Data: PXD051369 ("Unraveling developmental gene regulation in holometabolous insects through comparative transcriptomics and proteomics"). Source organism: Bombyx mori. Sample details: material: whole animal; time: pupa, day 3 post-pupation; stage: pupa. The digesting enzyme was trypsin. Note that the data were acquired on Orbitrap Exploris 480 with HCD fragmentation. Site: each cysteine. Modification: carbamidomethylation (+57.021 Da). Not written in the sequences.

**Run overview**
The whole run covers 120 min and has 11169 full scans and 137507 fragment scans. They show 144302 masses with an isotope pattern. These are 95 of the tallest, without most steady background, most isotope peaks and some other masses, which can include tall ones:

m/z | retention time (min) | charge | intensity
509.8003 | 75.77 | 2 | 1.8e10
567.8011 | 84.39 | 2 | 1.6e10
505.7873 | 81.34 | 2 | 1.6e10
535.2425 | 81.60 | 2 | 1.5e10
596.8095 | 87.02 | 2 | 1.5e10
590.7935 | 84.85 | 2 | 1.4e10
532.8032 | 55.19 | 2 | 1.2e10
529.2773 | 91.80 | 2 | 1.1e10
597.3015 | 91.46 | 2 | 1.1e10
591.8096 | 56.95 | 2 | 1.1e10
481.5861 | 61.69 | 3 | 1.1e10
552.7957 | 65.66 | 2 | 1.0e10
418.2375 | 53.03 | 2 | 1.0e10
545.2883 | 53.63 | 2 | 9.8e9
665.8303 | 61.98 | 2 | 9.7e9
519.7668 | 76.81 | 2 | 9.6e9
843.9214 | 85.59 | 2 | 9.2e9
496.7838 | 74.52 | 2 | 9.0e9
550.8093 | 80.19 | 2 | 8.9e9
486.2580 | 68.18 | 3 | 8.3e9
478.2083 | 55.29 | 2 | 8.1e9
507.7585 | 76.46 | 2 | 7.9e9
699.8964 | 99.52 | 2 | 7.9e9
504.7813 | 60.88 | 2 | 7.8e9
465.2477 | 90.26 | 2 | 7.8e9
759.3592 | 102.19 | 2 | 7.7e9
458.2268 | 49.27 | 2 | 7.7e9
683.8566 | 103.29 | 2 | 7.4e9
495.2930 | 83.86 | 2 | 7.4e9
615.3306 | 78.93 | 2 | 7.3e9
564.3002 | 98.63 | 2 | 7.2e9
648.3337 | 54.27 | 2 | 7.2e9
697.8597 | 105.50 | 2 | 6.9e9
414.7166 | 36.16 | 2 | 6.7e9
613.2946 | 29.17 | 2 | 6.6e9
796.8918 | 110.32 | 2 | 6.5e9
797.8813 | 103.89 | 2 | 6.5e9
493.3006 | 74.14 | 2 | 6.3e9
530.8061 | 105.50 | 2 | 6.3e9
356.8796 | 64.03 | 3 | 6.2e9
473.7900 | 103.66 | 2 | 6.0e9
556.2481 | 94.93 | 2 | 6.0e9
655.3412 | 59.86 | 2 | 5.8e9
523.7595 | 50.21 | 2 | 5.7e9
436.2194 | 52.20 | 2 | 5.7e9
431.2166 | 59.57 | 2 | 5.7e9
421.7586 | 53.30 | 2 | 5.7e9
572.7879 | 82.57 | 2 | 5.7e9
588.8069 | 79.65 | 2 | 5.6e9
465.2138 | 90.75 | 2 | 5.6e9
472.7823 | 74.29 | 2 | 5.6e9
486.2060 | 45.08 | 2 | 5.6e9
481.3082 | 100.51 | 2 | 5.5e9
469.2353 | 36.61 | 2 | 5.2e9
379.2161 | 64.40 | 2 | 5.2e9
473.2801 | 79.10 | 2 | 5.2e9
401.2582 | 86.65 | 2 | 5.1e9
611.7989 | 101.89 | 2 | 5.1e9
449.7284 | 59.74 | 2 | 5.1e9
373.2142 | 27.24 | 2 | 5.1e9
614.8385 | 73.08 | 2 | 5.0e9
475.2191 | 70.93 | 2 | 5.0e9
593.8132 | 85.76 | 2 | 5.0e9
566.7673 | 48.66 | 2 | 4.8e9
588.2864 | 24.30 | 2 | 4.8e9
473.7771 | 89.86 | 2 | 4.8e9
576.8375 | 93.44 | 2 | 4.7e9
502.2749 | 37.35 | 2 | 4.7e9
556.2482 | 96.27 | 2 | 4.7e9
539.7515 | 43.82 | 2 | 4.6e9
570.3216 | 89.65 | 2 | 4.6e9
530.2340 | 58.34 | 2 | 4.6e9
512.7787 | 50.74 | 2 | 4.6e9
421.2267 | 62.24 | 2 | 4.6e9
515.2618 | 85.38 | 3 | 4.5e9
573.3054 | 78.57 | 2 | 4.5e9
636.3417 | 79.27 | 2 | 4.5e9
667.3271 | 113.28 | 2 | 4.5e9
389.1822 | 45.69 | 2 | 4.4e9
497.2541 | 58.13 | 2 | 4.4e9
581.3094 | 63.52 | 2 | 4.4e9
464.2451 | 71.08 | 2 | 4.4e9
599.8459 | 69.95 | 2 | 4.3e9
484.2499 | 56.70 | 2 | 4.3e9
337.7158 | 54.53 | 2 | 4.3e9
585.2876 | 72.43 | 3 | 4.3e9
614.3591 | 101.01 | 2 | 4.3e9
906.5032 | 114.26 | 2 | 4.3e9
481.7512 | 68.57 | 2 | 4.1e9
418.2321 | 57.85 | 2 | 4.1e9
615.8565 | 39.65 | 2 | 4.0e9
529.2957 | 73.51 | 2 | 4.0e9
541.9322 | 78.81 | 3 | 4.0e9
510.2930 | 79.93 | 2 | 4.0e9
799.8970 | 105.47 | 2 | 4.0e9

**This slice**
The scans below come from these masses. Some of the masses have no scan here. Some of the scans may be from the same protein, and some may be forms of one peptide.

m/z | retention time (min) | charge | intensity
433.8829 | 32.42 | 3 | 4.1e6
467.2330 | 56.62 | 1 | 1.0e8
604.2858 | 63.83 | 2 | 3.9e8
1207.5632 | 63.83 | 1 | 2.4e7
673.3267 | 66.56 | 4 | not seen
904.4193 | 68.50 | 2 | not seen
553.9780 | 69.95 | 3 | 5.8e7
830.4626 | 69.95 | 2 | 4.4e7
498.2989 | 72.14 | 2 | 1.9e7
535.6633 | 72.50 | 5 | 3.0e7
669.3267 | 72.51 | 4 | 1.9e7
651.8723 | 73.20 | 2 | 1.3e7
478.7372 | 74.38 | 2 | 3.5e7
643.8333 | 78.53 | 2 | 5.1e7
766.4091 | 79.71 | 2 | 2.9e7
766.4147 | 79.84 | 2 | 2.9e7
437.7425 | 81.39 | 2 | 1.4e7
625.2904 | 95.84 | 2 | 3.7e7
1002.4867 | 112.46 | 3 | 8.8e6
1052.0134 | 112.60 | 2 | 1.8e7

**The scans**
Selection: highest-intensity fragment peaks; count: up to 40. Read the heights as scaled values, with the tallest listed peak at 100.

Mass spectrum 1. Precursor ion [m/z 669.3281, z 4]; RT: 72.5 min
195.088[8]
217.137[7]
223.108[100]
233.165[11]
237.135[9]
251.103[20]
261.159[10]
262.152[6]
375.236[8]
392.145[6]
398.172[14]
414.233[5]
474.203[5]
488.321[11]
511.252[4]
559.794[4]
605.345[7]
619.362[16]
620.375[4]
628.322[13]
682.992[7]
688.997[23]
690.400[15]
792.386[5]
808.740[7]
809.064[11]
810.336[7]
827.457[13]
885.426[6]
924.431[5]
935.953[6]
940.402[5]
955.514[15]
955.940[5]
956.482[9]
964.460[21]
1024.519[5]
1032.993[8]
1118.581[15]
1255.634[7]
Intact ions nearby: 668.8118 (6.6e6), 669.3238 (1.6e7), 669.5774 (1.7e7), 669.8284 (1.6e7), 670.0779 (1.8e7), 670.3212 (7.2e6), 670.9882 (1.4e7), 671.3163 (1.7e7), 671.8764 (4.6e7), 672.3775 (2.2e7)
Call: SYFLVHGTADDNVHYQHAMLISR
Estimated confidence: confident
Other contenders: n/a
Annotated peaks:
m/z 262.152: y2
m/z 375.236: y3
m/z 488.321: y4
m/z 619.362: y5
m/z 690.400: y6
m/z 827.457: y7
m/z 414.233: y7++
m/z 955.514: y8
m/z 1118.581: y9
m/z 559.794: y9++
m/z 1255.634: y10
m/z 628.322: y10++
m/z 792.386: y13++
m/z 885.426: y15++
m/z 935.953: y16++
m/z 964.460: y17++
m/z 1032.993: y18++
m/z 688.997: y18+++
m/z 808.740: y21+++
m/z 251.103: b2
m/z 398.172: b3
m/z 511.252: b4
m/z 924.431: b16++
m/z 955.940: y17-NH3++
m/z 223.108: a2
m/z 195.088: HG internal
m/z 233.165: FL-CO internal
m/z 237.135: VH internal
m/z 261.159: FL internal

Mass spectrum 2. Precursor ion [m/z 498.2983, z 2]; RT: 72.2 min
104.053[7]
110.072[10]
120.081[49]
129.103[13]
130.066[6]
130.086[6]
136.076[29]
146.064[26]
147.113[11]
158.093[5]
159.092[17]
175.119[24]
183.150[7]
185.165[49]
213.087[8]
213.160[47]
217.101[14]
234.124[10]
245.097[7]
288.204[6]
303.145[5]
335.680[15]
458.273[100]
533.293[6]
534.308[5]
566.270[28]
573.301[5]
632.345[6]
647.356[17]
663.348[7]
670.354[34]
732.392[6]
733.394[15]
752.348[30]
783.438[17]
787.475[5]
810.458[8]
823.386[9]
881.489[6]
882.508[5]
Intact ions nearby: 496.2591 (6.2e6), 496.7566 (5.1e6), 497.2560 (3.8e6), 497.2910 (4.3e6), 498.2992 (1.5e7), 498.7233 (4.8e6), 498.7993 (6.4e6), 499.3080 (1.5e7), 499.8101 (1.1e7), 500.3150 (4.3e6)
Call: IVLPDPSVR
Estimated confidence: confident
Other contenders: n/a
Annotated peaks:
m/z 175.119: y1
m/z 458.273: y4
m/z 573.301: y5
m/z 670.354: y6
m/z 335.680: y6++
m/z 783.438: y7
m/z 882.508: y8
m/z 213.160: b2
m/z 158.093: y1-NH3
m/z 185.165: a2
m/z 213.087: PD internal

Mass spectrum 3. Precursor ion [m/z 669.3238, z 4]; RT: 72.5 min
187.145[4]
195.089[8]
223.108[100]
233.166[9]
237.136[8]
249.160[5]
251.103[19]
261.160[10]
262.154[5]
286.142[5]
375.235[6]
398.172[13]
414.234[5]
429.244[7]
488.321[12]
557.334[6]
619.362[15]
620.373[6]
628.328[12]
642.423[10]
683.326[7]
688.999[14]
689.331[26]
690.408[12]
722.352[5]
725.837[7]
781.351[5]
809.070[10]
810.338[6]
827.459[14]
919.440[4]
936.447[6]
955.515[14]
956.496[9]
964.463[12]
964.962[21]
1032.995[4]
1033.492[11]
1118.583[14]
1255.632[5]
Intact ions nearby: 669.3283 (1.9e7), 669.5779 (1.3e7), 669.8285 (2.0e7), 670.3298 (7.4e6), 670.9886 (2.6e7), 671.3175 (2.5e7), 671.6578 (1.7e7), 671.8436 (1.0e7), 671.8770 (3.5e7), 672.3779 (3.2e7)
Same precursor as scan 1 and at about the same time. The peaks in common include that scan's y7++, y8, y9, y10, y10++, y17++, y18++ and y18+++.
Call: SYFLVHGTADDNVHYQHAMLISR
Estimated confidence: fairly confident
Other contenders: n/a
Annotated peaks:
m/z 262.154: y2
m/z 375.235: y3
m/z 488.321: y4
m/z 619.362: y5
m/z 690.408: y6
m/z 827.459: y7
m/z 414.234: y7++
m/z 955.515: y8
m/z 1118.583: y9
m/z 1255.632: y10
m/z 628.328: y10++
m/z 964.463: y17++
m/z 1032.995: y18++
m/z 688.999: y18+++
m/z 251.103: b2
m/z 398.172: b3
m/z 223.108: a2
m/z 195.089: HG internal
m/z 233.166: FL-CO internal
m/z 237.136: VH internal
m/z 261.160: FL internal
m/z 689.331: y18+++ 13C
m/z 964.962: y17++ 13C

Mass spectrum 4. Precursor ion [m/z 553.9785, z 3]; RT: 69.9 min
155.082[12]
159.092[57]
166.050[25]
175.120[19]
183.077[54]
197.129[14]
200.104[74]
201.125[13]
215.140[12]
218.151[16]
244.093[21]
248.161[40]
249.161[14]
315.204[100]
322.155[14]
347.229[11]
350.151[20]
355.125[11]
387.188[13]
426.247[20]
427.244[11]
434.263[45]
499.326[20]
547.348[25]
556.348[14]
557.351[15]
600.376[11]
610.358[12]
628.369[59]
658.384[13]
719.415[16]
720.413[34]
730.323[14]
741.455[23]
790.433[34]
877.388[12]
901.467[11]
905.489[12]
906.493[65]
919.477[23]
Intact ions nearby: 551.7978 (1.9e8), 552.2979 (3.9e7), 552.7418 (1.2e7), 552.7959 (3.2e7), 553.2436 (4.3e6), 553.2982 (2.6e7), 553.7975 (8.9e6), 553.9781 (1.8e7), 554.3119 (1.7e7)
Call: KLGTVEIEDQISVTK
Estimated confidence: confident
Other contenders: n/a
Annotated peaks:
m/z 248.161: y2
m/z 347.229: y3
m/z 434.263: y4
m/z 547.348: y5
m/z 790.433: y7
m/z 919.477: y8
m/z 499.326: b5
m/z 628.369: b6
m/z 741.455: b7
m/z 658.384: y6-NH3
m/z 901.467: y8-H2O
m/z 610.358: b6-H2O
m/z 600.376: a6
m/z 387.188: GTVE internal
Probable second peptide in the scan: AQWYLQPAK, charge 2, m/z 552.80; its peaks: b2 200.104, y2 218.151, y3 315.204, y5 556.348, y6 719.415, y7 905.489

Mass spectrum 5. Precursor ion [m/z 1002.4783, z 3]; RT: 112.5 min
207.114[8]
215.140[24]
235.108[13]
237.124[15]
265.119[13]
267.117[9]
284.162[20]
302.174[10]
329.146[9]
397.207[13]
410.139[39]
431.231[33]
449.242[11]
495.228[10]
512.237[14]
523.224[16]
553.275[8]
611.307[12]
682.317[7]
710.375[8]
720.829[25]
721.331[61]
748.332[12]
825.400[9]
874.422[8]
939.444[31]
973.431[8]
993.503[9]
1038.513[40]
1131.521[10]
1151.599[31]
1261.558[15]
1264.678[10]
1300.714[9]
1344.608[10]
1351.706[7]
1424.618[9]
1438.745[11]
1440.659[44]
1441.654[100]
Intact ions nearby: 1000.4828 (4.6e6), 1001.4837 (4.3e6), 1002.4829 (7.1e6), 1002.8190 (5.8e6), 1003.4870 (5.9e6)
Call: YMDLPQNNVEGYAASSLLVNDVVDSYK selected as M+1
Estimated confidence: fairly confident
Other contenders: n/a
Annotated peaks:
m/z 397.207: y3
m/z 512.237: y4
m/z 611.307: y5
m/z 710.375: y6
m/z 825.400: y7
m/z 939.444: y8
m/z 1038.513: y9
m/z 1151.599: y10
m/z 1264.678: y11
m/z 1351.706: y12
m/z 1438.745: y13
m/z 410.139: b3
m/z 523.224: b4
m/z 748.332: b6
m/z 1261.558: b11
m/z 1424.618: b12
m/z 267.117: a2
m/z 495.228: a4
m/z 329.146: VND internal
m/z 553.275: PQNNV internal
m/z 682.317: PQNNVE internal

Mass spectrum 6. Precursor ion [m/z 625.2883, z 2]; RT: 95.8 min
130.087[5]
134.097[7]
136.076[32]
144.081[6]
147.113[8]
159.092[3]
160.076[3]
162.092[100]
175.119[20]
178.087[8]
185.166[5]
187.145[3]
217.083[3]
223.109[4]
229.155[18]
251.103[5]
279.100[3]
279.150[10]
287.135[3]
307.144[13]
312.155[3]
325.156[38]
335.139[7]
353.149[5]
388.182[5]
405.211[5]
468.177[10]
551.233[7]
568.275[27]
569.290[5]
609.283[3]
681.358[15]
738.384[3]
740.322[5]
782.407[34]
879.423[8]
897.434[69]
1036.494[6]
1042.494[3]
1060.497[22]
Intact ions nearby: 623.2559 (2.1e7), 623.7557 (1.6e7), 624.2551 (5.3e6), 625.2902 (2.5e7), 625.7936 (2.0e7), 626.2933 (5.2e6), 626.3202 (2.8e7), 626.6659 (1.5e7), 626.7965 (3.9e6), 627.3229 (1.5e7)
Call: (+42.01)-FYDTIYTER
Estimated confidence: leaning
Other contenders: n/a
Annotated peaks:
m/z 175.119: y1
m/z 405.211: y3
m/z 568.275: y4
m/z 681.358: y5
m/z 782.407: y6
m/z 897.434: y7
m/z 1060.497: y8
m/z 353.149: b2
m/z 468.177: b3
m/z 287.135: y2-NH3
m/z 388.182: y3-NH3
m/z 879.423: y7-H2O
m/z 1042.494: y8-H2O
m/z 335.139: b2-H2O
m/z 162.092: a1
m/z 325.156: a2
m/z 217.083: DT internal
m/z 251.103: YD-CO internal
m/z 279.100: YD internal
m/z 136.076: immonium Y

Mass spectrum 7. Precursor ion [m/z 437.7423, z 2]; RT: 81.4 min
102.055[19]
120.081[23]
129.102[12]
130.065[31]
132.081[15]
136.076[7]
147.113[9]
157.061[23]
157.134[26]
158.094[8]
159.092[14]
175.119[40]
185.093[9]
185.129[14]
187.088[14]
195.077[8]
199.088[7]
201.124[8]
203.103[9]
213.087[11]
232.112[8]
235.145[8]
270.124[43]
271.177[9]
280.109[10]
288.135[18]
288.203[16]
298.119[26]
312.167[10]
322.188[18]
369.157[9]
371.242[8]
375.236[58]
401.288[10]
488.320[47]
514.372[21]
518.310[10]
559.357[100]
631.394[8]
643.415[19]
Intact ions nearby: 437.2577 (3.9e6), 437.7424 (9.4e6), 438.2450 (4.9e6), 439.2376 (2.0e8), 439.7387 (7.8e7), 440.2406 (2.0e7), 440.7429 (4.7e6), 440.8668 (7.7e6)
Call: EWALSLR
Estimated confidence: fairly confident
Other contenders: n/a
Annotated peaks:
m/z 175.119: y1
m/z 288.203: y2
m/z 375.236: y3
m/z 488.320: y4
m/z 559.357: y5
m/z 158.094: y1-NH3
m/z 271.177: y2-NH3
m/z 298.119: b2-H2O
m/z 369.157: b3-H2O
m/z 102.055: a1
m/z 288.135: a2
m/z 157.134: AL-CO internal
m/z 185.129: AL internal
m/z 201.124: LS internal
m/z 159.092: immonium W

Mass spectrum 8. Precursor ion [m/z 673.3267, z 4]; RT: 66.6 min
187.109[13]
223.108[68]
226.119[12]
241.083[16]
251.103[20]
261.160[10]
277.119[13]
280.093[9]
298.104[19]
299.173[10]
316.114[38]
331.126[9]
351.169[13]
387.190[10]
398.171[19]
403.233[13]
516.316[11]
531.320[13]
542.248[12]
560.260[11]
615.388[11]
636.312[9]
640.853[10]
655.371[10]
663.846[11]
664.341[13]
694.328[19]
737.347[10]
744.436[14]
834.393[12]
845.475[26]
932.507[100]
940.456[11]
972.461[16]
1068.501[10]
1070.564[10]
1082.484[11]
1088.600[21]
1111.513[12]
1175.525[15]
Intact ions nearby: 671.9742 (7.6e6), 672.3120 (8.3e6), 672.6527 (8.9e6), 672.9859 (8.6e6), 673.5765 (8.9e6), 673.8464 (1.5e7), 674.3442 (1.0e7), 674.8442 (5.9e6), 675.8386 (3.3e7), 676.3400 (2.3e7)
Compared with scan 1, this peptide measures about 15.99 Da heavier. The peaks in common include scan 1's b2 and b3. Shifted by that mass, divided by the ion's charge: scan 1's y17++ to 972.461, y18+++ to 694.328.
Call: SYFLVHGTADDNVHYQHAM(+15.99)LISR
Estimated confidence: tentative
Other contenders: n/a
Annotated peaks:
m/z 972.461: y17++
m/z 694.328: y18+++
m/z 251.103: b2
m/z 398.171: b3
m/z 940.456: y17-CH4SO++
m/z 223.108: a2

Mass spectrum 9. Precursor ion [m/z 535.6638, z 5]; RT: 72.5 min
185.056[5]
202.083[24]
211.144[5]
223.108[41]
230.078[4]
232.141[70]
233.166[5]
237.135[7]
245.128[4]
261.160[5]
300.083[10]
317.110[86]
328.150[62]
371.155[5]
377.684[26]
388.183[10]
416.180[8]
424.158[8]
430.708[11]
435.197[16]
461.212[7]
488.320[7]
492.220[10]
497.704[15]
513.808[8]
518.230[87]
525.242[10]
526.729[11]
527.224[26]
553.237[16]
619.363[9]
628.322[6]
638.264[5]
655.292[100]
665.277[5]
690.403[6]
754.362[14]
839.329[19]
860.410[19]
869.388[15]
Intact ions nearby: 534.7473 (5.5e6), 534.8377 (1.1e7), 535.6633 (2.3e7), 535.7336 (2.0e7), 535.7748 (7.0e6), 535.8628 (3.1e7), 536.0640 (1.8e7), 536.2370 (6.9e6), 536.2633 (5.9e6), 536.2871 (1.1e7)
The same neutral mass as scan 1, at another charge and at about the same time. Recurring here: that scan's y4, y5, y6 and y10++.
Call: SYFLVHGTADDNVHYQHAMLISR
Estimated confidence: tentative
Other contenders: n/a
Annotated peaks:
m/z 488.320: y4
m/z 619.363: y5
m/z 690.403: y6
m/z 628.322: y10++
m/z 245.128: y2-NH3
m/z 223.108: a2

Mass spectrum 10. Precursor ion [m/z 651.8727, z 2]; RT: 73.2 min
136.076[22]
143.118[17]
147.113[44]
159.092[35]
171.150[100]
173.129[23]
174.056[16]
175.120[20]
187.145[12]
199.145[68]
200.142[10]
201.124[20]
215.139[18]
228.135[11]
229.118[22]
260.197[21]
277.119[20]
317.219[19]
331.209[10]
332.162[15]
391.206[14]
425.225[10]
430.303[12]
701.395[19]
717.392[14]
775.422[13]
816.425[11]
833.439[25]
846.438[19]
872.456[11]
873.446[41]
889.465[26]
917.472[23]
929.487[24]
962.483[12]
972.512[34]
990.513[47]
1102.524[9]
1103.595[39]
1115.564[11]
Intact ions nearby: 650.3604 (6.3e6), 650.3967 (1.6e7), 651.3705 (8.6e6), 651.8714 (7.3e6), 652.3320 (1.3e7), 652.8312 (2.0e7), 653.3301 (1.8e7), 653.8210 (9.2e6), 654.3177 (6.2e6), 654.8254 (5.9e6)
Call: VVLTNTDEIGLK selected as M+1
Estimated confidence: confident
Other contenders: n/a
Annotated peaks:
m/z 147.113: y1
m/z 260.197: y2
m/z 317.219: y3
m/z 430.303: y4
m/z 775.422: y7
m/z 889.465: y8
m/z 990.513: y9
m/z 1103.595: y10
m/z 199.145: b2
m/z 171.150: a2
m/z 187.145: LT-CO internal
m/z 215.139: LT internal

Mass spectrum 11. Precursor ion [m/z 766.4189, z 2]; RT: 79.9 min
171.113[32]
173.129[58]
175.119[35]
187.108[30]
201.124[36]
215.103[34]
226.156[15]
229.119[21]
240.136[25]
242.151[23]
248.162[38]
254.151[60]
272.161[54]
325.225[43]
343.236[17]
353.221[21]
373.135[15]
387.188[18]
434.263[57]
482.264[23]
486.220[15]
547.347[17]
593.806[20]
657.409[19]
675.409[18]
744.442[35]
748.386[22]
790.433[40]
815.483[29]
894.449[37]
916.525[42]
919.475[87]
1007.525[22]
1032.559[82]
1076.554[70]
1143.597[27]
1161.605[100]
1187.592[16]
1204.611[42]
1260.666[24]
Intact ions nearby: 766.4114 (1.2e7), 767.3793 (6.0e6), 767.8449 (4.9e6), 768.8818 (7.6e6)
Relative to scan 4, this peptide measures about 128.09 Da lighter. Shared peaks include scan 4's y2, y4, y5, y7 and y8.
Call: LGTVEIEDQISVTK
Estimated confidence: confident
Other contenders: n/a
Annotated peaks:
m/z 248.162: y2
m/z 434.263: y4
m/z 547.347: y5
m/z 675.409: y6
m/z 790.433: y7
m/z 919.475: y8
m/z 1032.559: y9
m/z 1161.605: y10
m/z 1260.666: y11
m/z 171.113: b2
m/z 272.161: b3
m/z 1143.597: y10-H2O
m/z 254.151: b3-H2O
m/z 353.221: b4-H2O
m/z 482.264: b5-H2O
m/z 173.129: TV-CO internal
m/z 187.108: SV internal
m/z 201.124: TV internal
m/z 229.119: VE internal
m/z 242.151: QI internal
m/z 373.135: EDQ internal
m/z 387.188: GTVE internal
m/z 486.220: IEDQ internal
Probable second peptide in the scan: DVIQCTASGIQAIR, charge 2, m/z 766.40; its peaks: y1 175.119, b2 215.103, y6 657.409, y7 744.442, y9 916.525, y10 1076.554, y11 1204.611

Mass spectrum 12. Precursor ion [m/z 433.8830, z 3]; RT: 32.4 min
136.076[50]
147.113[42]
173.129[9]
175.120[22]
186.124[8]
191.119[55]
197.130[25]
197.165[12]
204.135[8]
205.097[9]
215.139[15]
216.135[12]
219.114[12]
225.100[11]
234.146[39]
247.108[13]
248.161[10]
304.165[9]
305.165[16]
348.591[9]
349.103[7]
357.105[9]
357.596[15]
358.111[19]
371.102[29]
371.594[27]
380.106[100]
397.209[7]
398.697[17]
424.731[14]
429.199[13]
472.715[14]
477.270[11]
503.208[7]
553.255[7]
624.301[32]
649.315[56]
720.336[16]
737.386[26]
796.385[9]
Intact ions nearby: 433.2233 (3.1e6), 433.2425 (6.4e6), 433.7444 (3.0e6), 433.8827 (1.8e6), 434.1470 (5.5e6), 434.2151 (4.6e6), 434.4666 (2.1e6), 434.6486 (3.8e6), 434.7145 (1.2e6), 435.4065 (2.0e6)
Call: ELLSHAHDYSK
Estimated confidence: confident
Other contenders: n/a
Annotated peaks:
m/z 147.113: y1
m/z 234.146: y2
m/z 397.209: y3
m/z 720.336: y6
m/z 429.199: y7++
m/z 472.715: y8++
m/z 216.135: y2-H2O
m/z 215.139: a2
m/z 136.076: immonium Y

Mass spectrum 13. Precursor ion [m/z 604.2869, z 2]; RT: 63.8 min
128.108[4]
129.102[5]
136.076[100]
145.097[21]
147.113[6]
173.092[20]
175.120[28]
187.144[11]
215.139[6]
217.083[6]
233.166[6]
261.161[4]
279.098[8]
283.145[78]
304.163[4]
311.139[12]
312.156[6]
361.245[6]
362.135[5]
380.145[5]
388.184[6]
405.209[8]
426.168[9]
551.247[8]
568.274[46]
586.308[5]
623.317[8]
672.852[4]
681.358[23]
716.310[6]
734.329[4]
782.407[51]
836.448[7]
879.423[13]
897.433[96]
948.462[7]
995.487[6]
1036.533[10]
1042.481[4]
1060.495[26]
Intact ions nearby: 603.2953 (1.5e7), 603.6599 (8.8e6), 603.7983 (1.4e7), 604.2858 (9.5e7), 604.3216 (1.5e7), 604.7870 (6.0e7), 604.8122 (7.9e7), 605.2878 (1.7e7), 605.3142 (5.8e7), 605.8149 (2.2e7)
Call: FYDTIYTER
Estimated confidence: confident
Other contenders: n/a
Annotated peaks:
m/z 175.120: y1
m/z 304.163: y2
m/z 405.209: y3
m/z 568.274: y4
m/z 681.358: y5
m/z 782.407: y6
m/z 897.433: y7
m/z 1060.495: y8
m/z 311.139: b2
m/z 426.168: b3
m/z 388.184: y3-NH3
m/z 551.247: y4-NH3
m/z 879.423: y7-H2O
m/z 1042.481: y8-H2O
m/z 283.145: a2
m/z 187.144: TI-CO internal
m/z 215.139: TI internal
m/z 217.083: DT internal
m/z 279.098: YD internal
m/z 362.135: YDT-H2O internal
m/z 380.145: YDT internal
m/z 136.076: immonium Y

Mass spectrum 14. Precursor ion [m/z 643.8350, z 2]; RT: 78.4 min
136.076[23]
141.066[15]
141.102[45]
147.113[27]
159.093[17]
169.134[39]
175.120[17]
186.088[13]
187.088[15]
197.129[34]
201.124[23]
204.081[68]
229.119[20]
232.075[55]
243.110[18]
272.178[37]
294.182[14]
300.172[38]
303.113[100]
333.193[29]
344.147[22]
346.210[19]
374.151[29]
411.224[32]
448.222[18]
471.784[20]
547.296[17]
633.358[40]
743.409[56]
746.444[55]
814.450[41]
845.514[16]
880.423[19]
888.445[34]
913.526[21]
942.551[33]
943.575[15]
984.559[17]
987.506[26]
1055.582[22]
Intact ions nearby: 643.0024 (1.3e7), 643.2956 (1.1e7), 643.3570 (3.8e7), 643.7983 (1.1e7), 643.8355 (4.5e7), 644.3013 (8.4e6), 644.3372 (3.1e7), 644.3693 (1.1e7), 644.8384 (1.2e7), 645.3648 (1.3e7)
Call: CAAAVAPVVDWK
Estimated confidence: confident
Other contenders: n/a
Annotated peaks:
m/z 147.113: y1
m/z 333.193: y2
m/z 448.222: y3
m/z 547.296: y4
m/z 743.409: y6
m/z 814.450: y7
m/z 913.526: y8
m/z 984.559: y9
m/z 1055.582: y10
m/z 232.075: b2
m/z 303.113: b3
m/z 374.151: b4
m/z 204.081: a2
m/z 169.134: PV-CO internal
m/z 197.129: PV internal
m/z 411.224: PVVD internal
m/z 159.093: immonium W

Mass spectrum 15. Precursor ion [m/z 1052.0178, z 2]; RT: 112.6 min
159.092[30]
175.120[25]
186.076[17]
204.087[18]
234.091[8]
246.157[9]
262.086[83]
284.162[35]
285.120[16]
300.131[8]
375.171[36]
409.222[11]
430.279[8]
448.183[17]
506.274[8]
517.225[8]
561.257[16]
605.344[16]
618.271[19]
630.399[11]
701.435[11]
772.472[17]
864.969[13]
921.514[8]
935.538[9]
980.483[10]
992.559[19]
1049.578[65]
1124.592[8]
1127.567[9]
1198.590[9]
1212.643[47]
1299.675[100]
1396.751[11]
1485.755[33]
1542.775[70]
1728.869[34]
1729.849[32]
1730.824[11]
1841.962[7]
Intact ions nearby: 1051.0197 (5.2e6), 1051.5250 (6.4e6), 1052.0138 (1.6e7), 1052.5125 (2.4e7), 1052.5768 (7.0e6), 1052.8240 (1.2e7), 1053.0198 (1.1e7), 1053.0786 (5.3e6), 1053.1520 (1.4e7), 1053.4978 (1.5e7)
Call: TCIWGWSYGGYAASLALAR
Estimated confidence: fairly confident
Other contenders: n/a
Annotated peaks:
m/z 175.120: y1
m/z 246.157: y2
m/z 430.279: y4
m/z 630.399: y6
m/z 701.435: y7
m/z 772.472: y8
m/z 935.538: y9
m/z 992.559: y10
m/z 1049.578: y11
m/z 1212.643: y12
m/z 1299.675: y13
m/z 1485.755: y14
m/z 1542.775: y15
m/z 1728.869: y16
m/z 262.086: b2
m/z 375.171: b3
m/z 561.257: b4
m/z 618.271: b5
m/z 234.091: a2
m/z 517.225: CIWG internal
m/z 159.092: immonium W

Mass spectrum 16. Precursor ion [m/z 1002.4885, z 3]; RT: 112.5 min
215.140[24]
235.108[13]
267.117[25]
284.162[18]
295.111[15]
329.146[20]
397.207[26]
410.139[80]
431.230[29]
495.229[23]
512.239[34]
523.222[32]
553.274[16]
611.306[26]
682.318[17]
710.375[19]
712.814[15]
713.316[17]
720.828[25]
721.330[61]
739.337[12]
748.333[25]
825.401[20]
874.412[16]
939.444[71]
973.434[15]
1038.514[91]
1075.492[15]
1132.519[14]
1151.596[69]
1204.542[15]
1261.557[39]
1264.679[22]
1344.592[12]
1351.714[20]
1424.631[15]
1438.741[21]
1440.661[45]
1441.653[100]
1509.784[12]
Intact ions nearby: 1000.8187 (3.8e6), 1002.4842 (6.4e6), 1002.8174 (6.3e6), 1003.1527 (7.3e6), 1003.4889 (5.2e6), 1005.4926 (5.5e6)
Call: YMDLPQNNVEGYAASSLLVNDVVDSYK selected as M+1
Estimated confidence: fairly confident
Other contenders: n/a
Annotated peaks:
m/z 397.207: y3
m/z 512.239: y4
m/z 611.306: y5
m/z 710.375: y6
m/z 825.401: y7
m/z 939.444: y8
m/z 1038.514: y9
m/z 1151.596: y10
m/z 1264.679: y11
m/z 1351.714: y12
m/z 1438.741: y13
m/z 1509.784: y14
m/z 295.111: b2
m/z 410.139: b3
m/z 523.222: b4
m/z 748.333: b6
m/z 1075.492: b9
m/z 1204.542: b10
m/z 1261.557: b11
m/z 1424.631: b12
m/z 267.117: a2
m/z 495.229: a4
m/z 235.108: YA internal
m/z 329.146: VND internal
m/z 553.274: PQNNV internal
m/z 682.318: PQNNVE internal

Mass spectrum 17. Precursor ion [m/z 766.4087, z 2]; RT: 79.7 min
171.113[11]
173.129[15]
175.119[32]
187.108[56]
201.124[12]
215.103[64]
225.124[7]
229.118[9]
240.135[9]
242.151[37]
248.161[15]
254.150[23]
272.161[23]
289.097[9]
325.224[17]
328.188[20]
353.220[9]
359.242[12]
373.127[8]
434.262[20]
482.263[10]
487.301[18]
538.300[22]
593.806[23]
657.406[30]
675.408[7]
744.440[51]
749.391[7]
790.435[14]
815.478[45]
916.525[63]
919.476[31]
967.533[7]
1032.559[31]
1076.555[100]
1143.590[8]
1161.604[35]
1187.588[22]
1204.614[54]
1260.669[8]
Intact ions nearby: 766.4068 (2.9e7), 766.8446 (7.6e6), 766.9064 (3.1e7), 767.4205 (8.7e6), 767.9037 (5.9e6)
The same precursor as scan 11 and at about the same time. Shared peaks include scan 11's y2, y4, y6, y7, y8, y9, y10 and y11.
Call: LGTVEIEDQISVTK
Estimated confidence: fairly confident
Other contenders: n/a
Annotated peaks:
m/z 248.161: y2
m/z 434.262: y4
m/z 675.408: y6
m/z 790.435: y7
m/z 919.476: y8
m/z 1032.559: y9
m/z 1161.604: y10
m/z 1260.669: y11
m/z 171.113: b2
m/z 272.161: b3
m/z 1143.590: y10-H2O
m/z 254.150: b3-H2O
m/z 353.220: b4-H2O
m/z 482.263: b5-H2O
Probable second peptide in the scan: DVIQCTASGIQAIR, charge 2, m/z 766.40; its peaks: y1 175.119, b2 215.103, b3 328.188, y3 359.242, y4 487.301, y6 657.406, y7 744.440, y8 815.478, y9 916.525, y10 1076.555, y11 1204.614

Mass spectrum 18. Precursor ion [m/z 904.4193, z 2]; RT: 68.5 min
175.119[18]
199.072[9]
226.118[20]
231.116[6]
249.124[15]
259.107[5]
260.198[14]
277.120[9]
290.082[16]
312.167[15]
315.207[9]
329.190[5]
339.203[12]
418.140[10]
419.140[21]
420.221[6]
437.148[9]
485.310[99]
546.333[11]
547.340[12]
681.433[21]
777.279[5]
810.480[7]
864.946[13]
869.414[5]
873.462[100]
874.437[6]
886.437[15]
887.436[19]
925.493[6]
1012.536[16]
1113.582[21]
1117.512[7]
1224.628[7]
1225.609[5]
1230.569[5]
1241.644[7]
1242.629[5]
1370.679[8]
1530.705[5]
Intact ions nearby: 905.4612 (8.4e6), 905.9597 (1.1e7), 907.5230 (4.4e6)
Call: EFCEQTSDEPVPQLK selected as M+1
Estimated confidence: confident
Other contenders: n/a
Annotated peaks:
m/z 260.198: y2
m/z 485.310: y4
m/z 681.433: y6
m/z 810.480: y7
m/z 925.493: y8
m/z 1012.536: y9
m/z 1113.582: y10
m/z 1241.644: y11
m/z 1370.679: y12
m/z 1530.705: y13
m/z 277.120: b2
m/z 437.148: b3
m/z 1224.628: y11-NH3
m/z 259.107: b2-H2O
m/z 419.140: b3-H2O
m/z 249.124: a2
m/z 226.118: PQ internal
m/z 290.082: CE internal
m/z 339.203: PQL internal
m/z 418.140: CEQ internal

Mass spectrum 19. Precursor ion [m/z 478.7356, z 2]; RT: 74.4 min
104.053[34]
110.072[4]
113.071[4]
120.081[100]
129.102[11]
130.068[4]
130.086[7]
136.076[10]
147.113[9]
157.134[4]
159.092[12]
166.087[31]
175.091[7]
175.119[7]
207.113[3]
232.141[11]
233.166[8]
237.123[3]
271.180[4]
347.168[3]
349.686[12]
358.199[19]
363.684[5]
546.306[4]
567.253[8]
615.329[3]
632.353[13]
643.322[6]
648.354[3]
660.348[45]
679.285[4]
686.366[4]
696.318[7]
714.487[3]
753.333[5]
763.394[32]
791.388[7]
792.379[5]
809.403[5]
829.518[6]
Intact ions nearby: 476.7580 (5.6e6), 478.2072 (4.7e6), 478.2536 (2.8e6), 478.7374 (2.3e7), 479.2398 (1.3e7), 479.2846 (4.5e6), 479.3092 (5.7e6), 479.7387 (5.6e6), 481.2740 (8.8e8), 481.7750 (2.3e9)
Call: FLRENMF
Estimated confidence: confident
Other contenders: n/a
Annotated peaks:
m/z 166.087: y1
m/z 696.318: y5
m/z 809.403: y6
m/z 546.306: b4
m/z 660.348: b5
m/z 791.388: b6
m/z 679.285: y5-NH3
m/z 792.379: y6-NH3
m/z 643.322: b5-NH3
m/z 233.166: a2
m/z 632.353: a5
m/z 763.394: a6
m/z 104.053: immonium M
m/z 120.081: immonium F

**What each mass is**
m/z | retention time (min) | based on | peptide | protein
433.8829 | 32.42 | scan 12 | ELLSHAHDYSK | G protein-coupled receptor kinase (A0A8R2LWN3)
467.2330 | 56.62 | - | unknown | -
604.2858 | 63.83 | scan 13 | FYDTIYTER | Venom dipeptidyl peptidase 4 (A0A8R2M0T7)
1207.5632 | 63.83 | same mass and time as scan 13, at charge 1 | FYDTIYTER | Venom dipeptidyl peptidase 4 (A0A8R2M0T7)
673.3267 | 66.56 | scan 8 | SYFLVHGTADDNVHYQHAM(+15.99)LISR (uncertain) | Venom dipeptidyl peptidase 4 (A0A8R2M0T7), if the peptide is right
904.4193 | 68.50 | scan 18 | EFCEQTSDEPVPQLK selected as M+1 | G protein-coupled receptor kinase (A0A8R2LWN3)
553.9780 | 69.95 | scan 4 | KLGTVEIEDQISVTK | Venom dipeptidyl peptidase 4 (A0A8R2M0T7)
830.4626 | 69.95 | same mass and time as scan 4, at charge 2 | KLGTVEIEDQISVTK | Venom dipeptidyl peptidase 4 (A0A8R2M0T7)
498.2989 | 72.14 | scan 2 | IVLPDPSVR | G protein-coupled receptor kinase (A0A8R2LWN3)
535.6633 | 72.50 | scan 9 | SYFLVHGTADDNVHYQHAMLISR (uncertain) | Venom dipeptidyl peptidase 4 (A0A8R2M0T7), if the peptide is right
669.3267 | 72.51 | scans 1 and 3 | SYFLVHGTADDNVHYQHAMLISR | Venom dipeptidyl peptidase 4 (A0A8R2M0T7)
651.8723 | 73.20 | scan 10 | VVLTNTDEIGLK selected as M+1 | G protein-coupled receptor kinase (A0A8R2LWN3)
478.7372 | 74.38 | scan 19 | FLRENMF | Venom dipeptidyl peptidase 4 (A0A8R2M0T7)
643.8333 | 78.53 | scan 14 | CAAAVAPVVDWK | Venom dipeptidyl peptidase 4 (A0A8R2M0T7)
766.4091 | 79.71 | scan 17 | LGTVEIEDQISVTK | Venom dipeptidyl peptidase 4 (A0A8R2M0T7)
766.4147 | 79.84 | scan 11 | LGTVEIEDQISVTK | Venom dipeptidyl peptidase 4 (A0A8R2M0T7)
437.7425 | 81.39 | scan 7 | EWALSLR | G protein-coupled receptor kinase (A0A8R2LWN3)
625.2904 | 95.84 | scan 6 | (+42.01)-FYDTIYTER (uncertain) | Venom dipeptidyl peptidase 4 (A0A8R2M0T7), if the peptide is right
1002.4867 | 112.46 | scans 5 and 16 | YMDLPQNNVEGYAASSLLVNDVVDSYK selected as M+1 | Venom dipeptidyl peptidase 4 (A0A8R2M0T7)
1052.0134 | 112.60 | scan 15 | TCIWGWSYGGYAASLALAR | Venom dipeptidyl peptidase 4 (A0A8R2M0T7)

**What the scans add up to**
- Scans 1, 3, 4, 5, 11, 13, 14, 15, 16, 17 and 19: 8 peptides of Venom dipeptidyl peptidase 4 (A0A8R2M0T7). These scans cover residues 659-673, 687-705, 712-759, 762-784 and 819-825 of its 825 residues. Scans 6, 8 and 9 may belong here too.
- Scans 2, 7, 10, 12 and 18: 5 peptides of G protein-coupled receptor kinase (A0A8R2LWN3). These scans cover residues 32-40, 70-84, 116-126 and 637-655 of its 705 residues.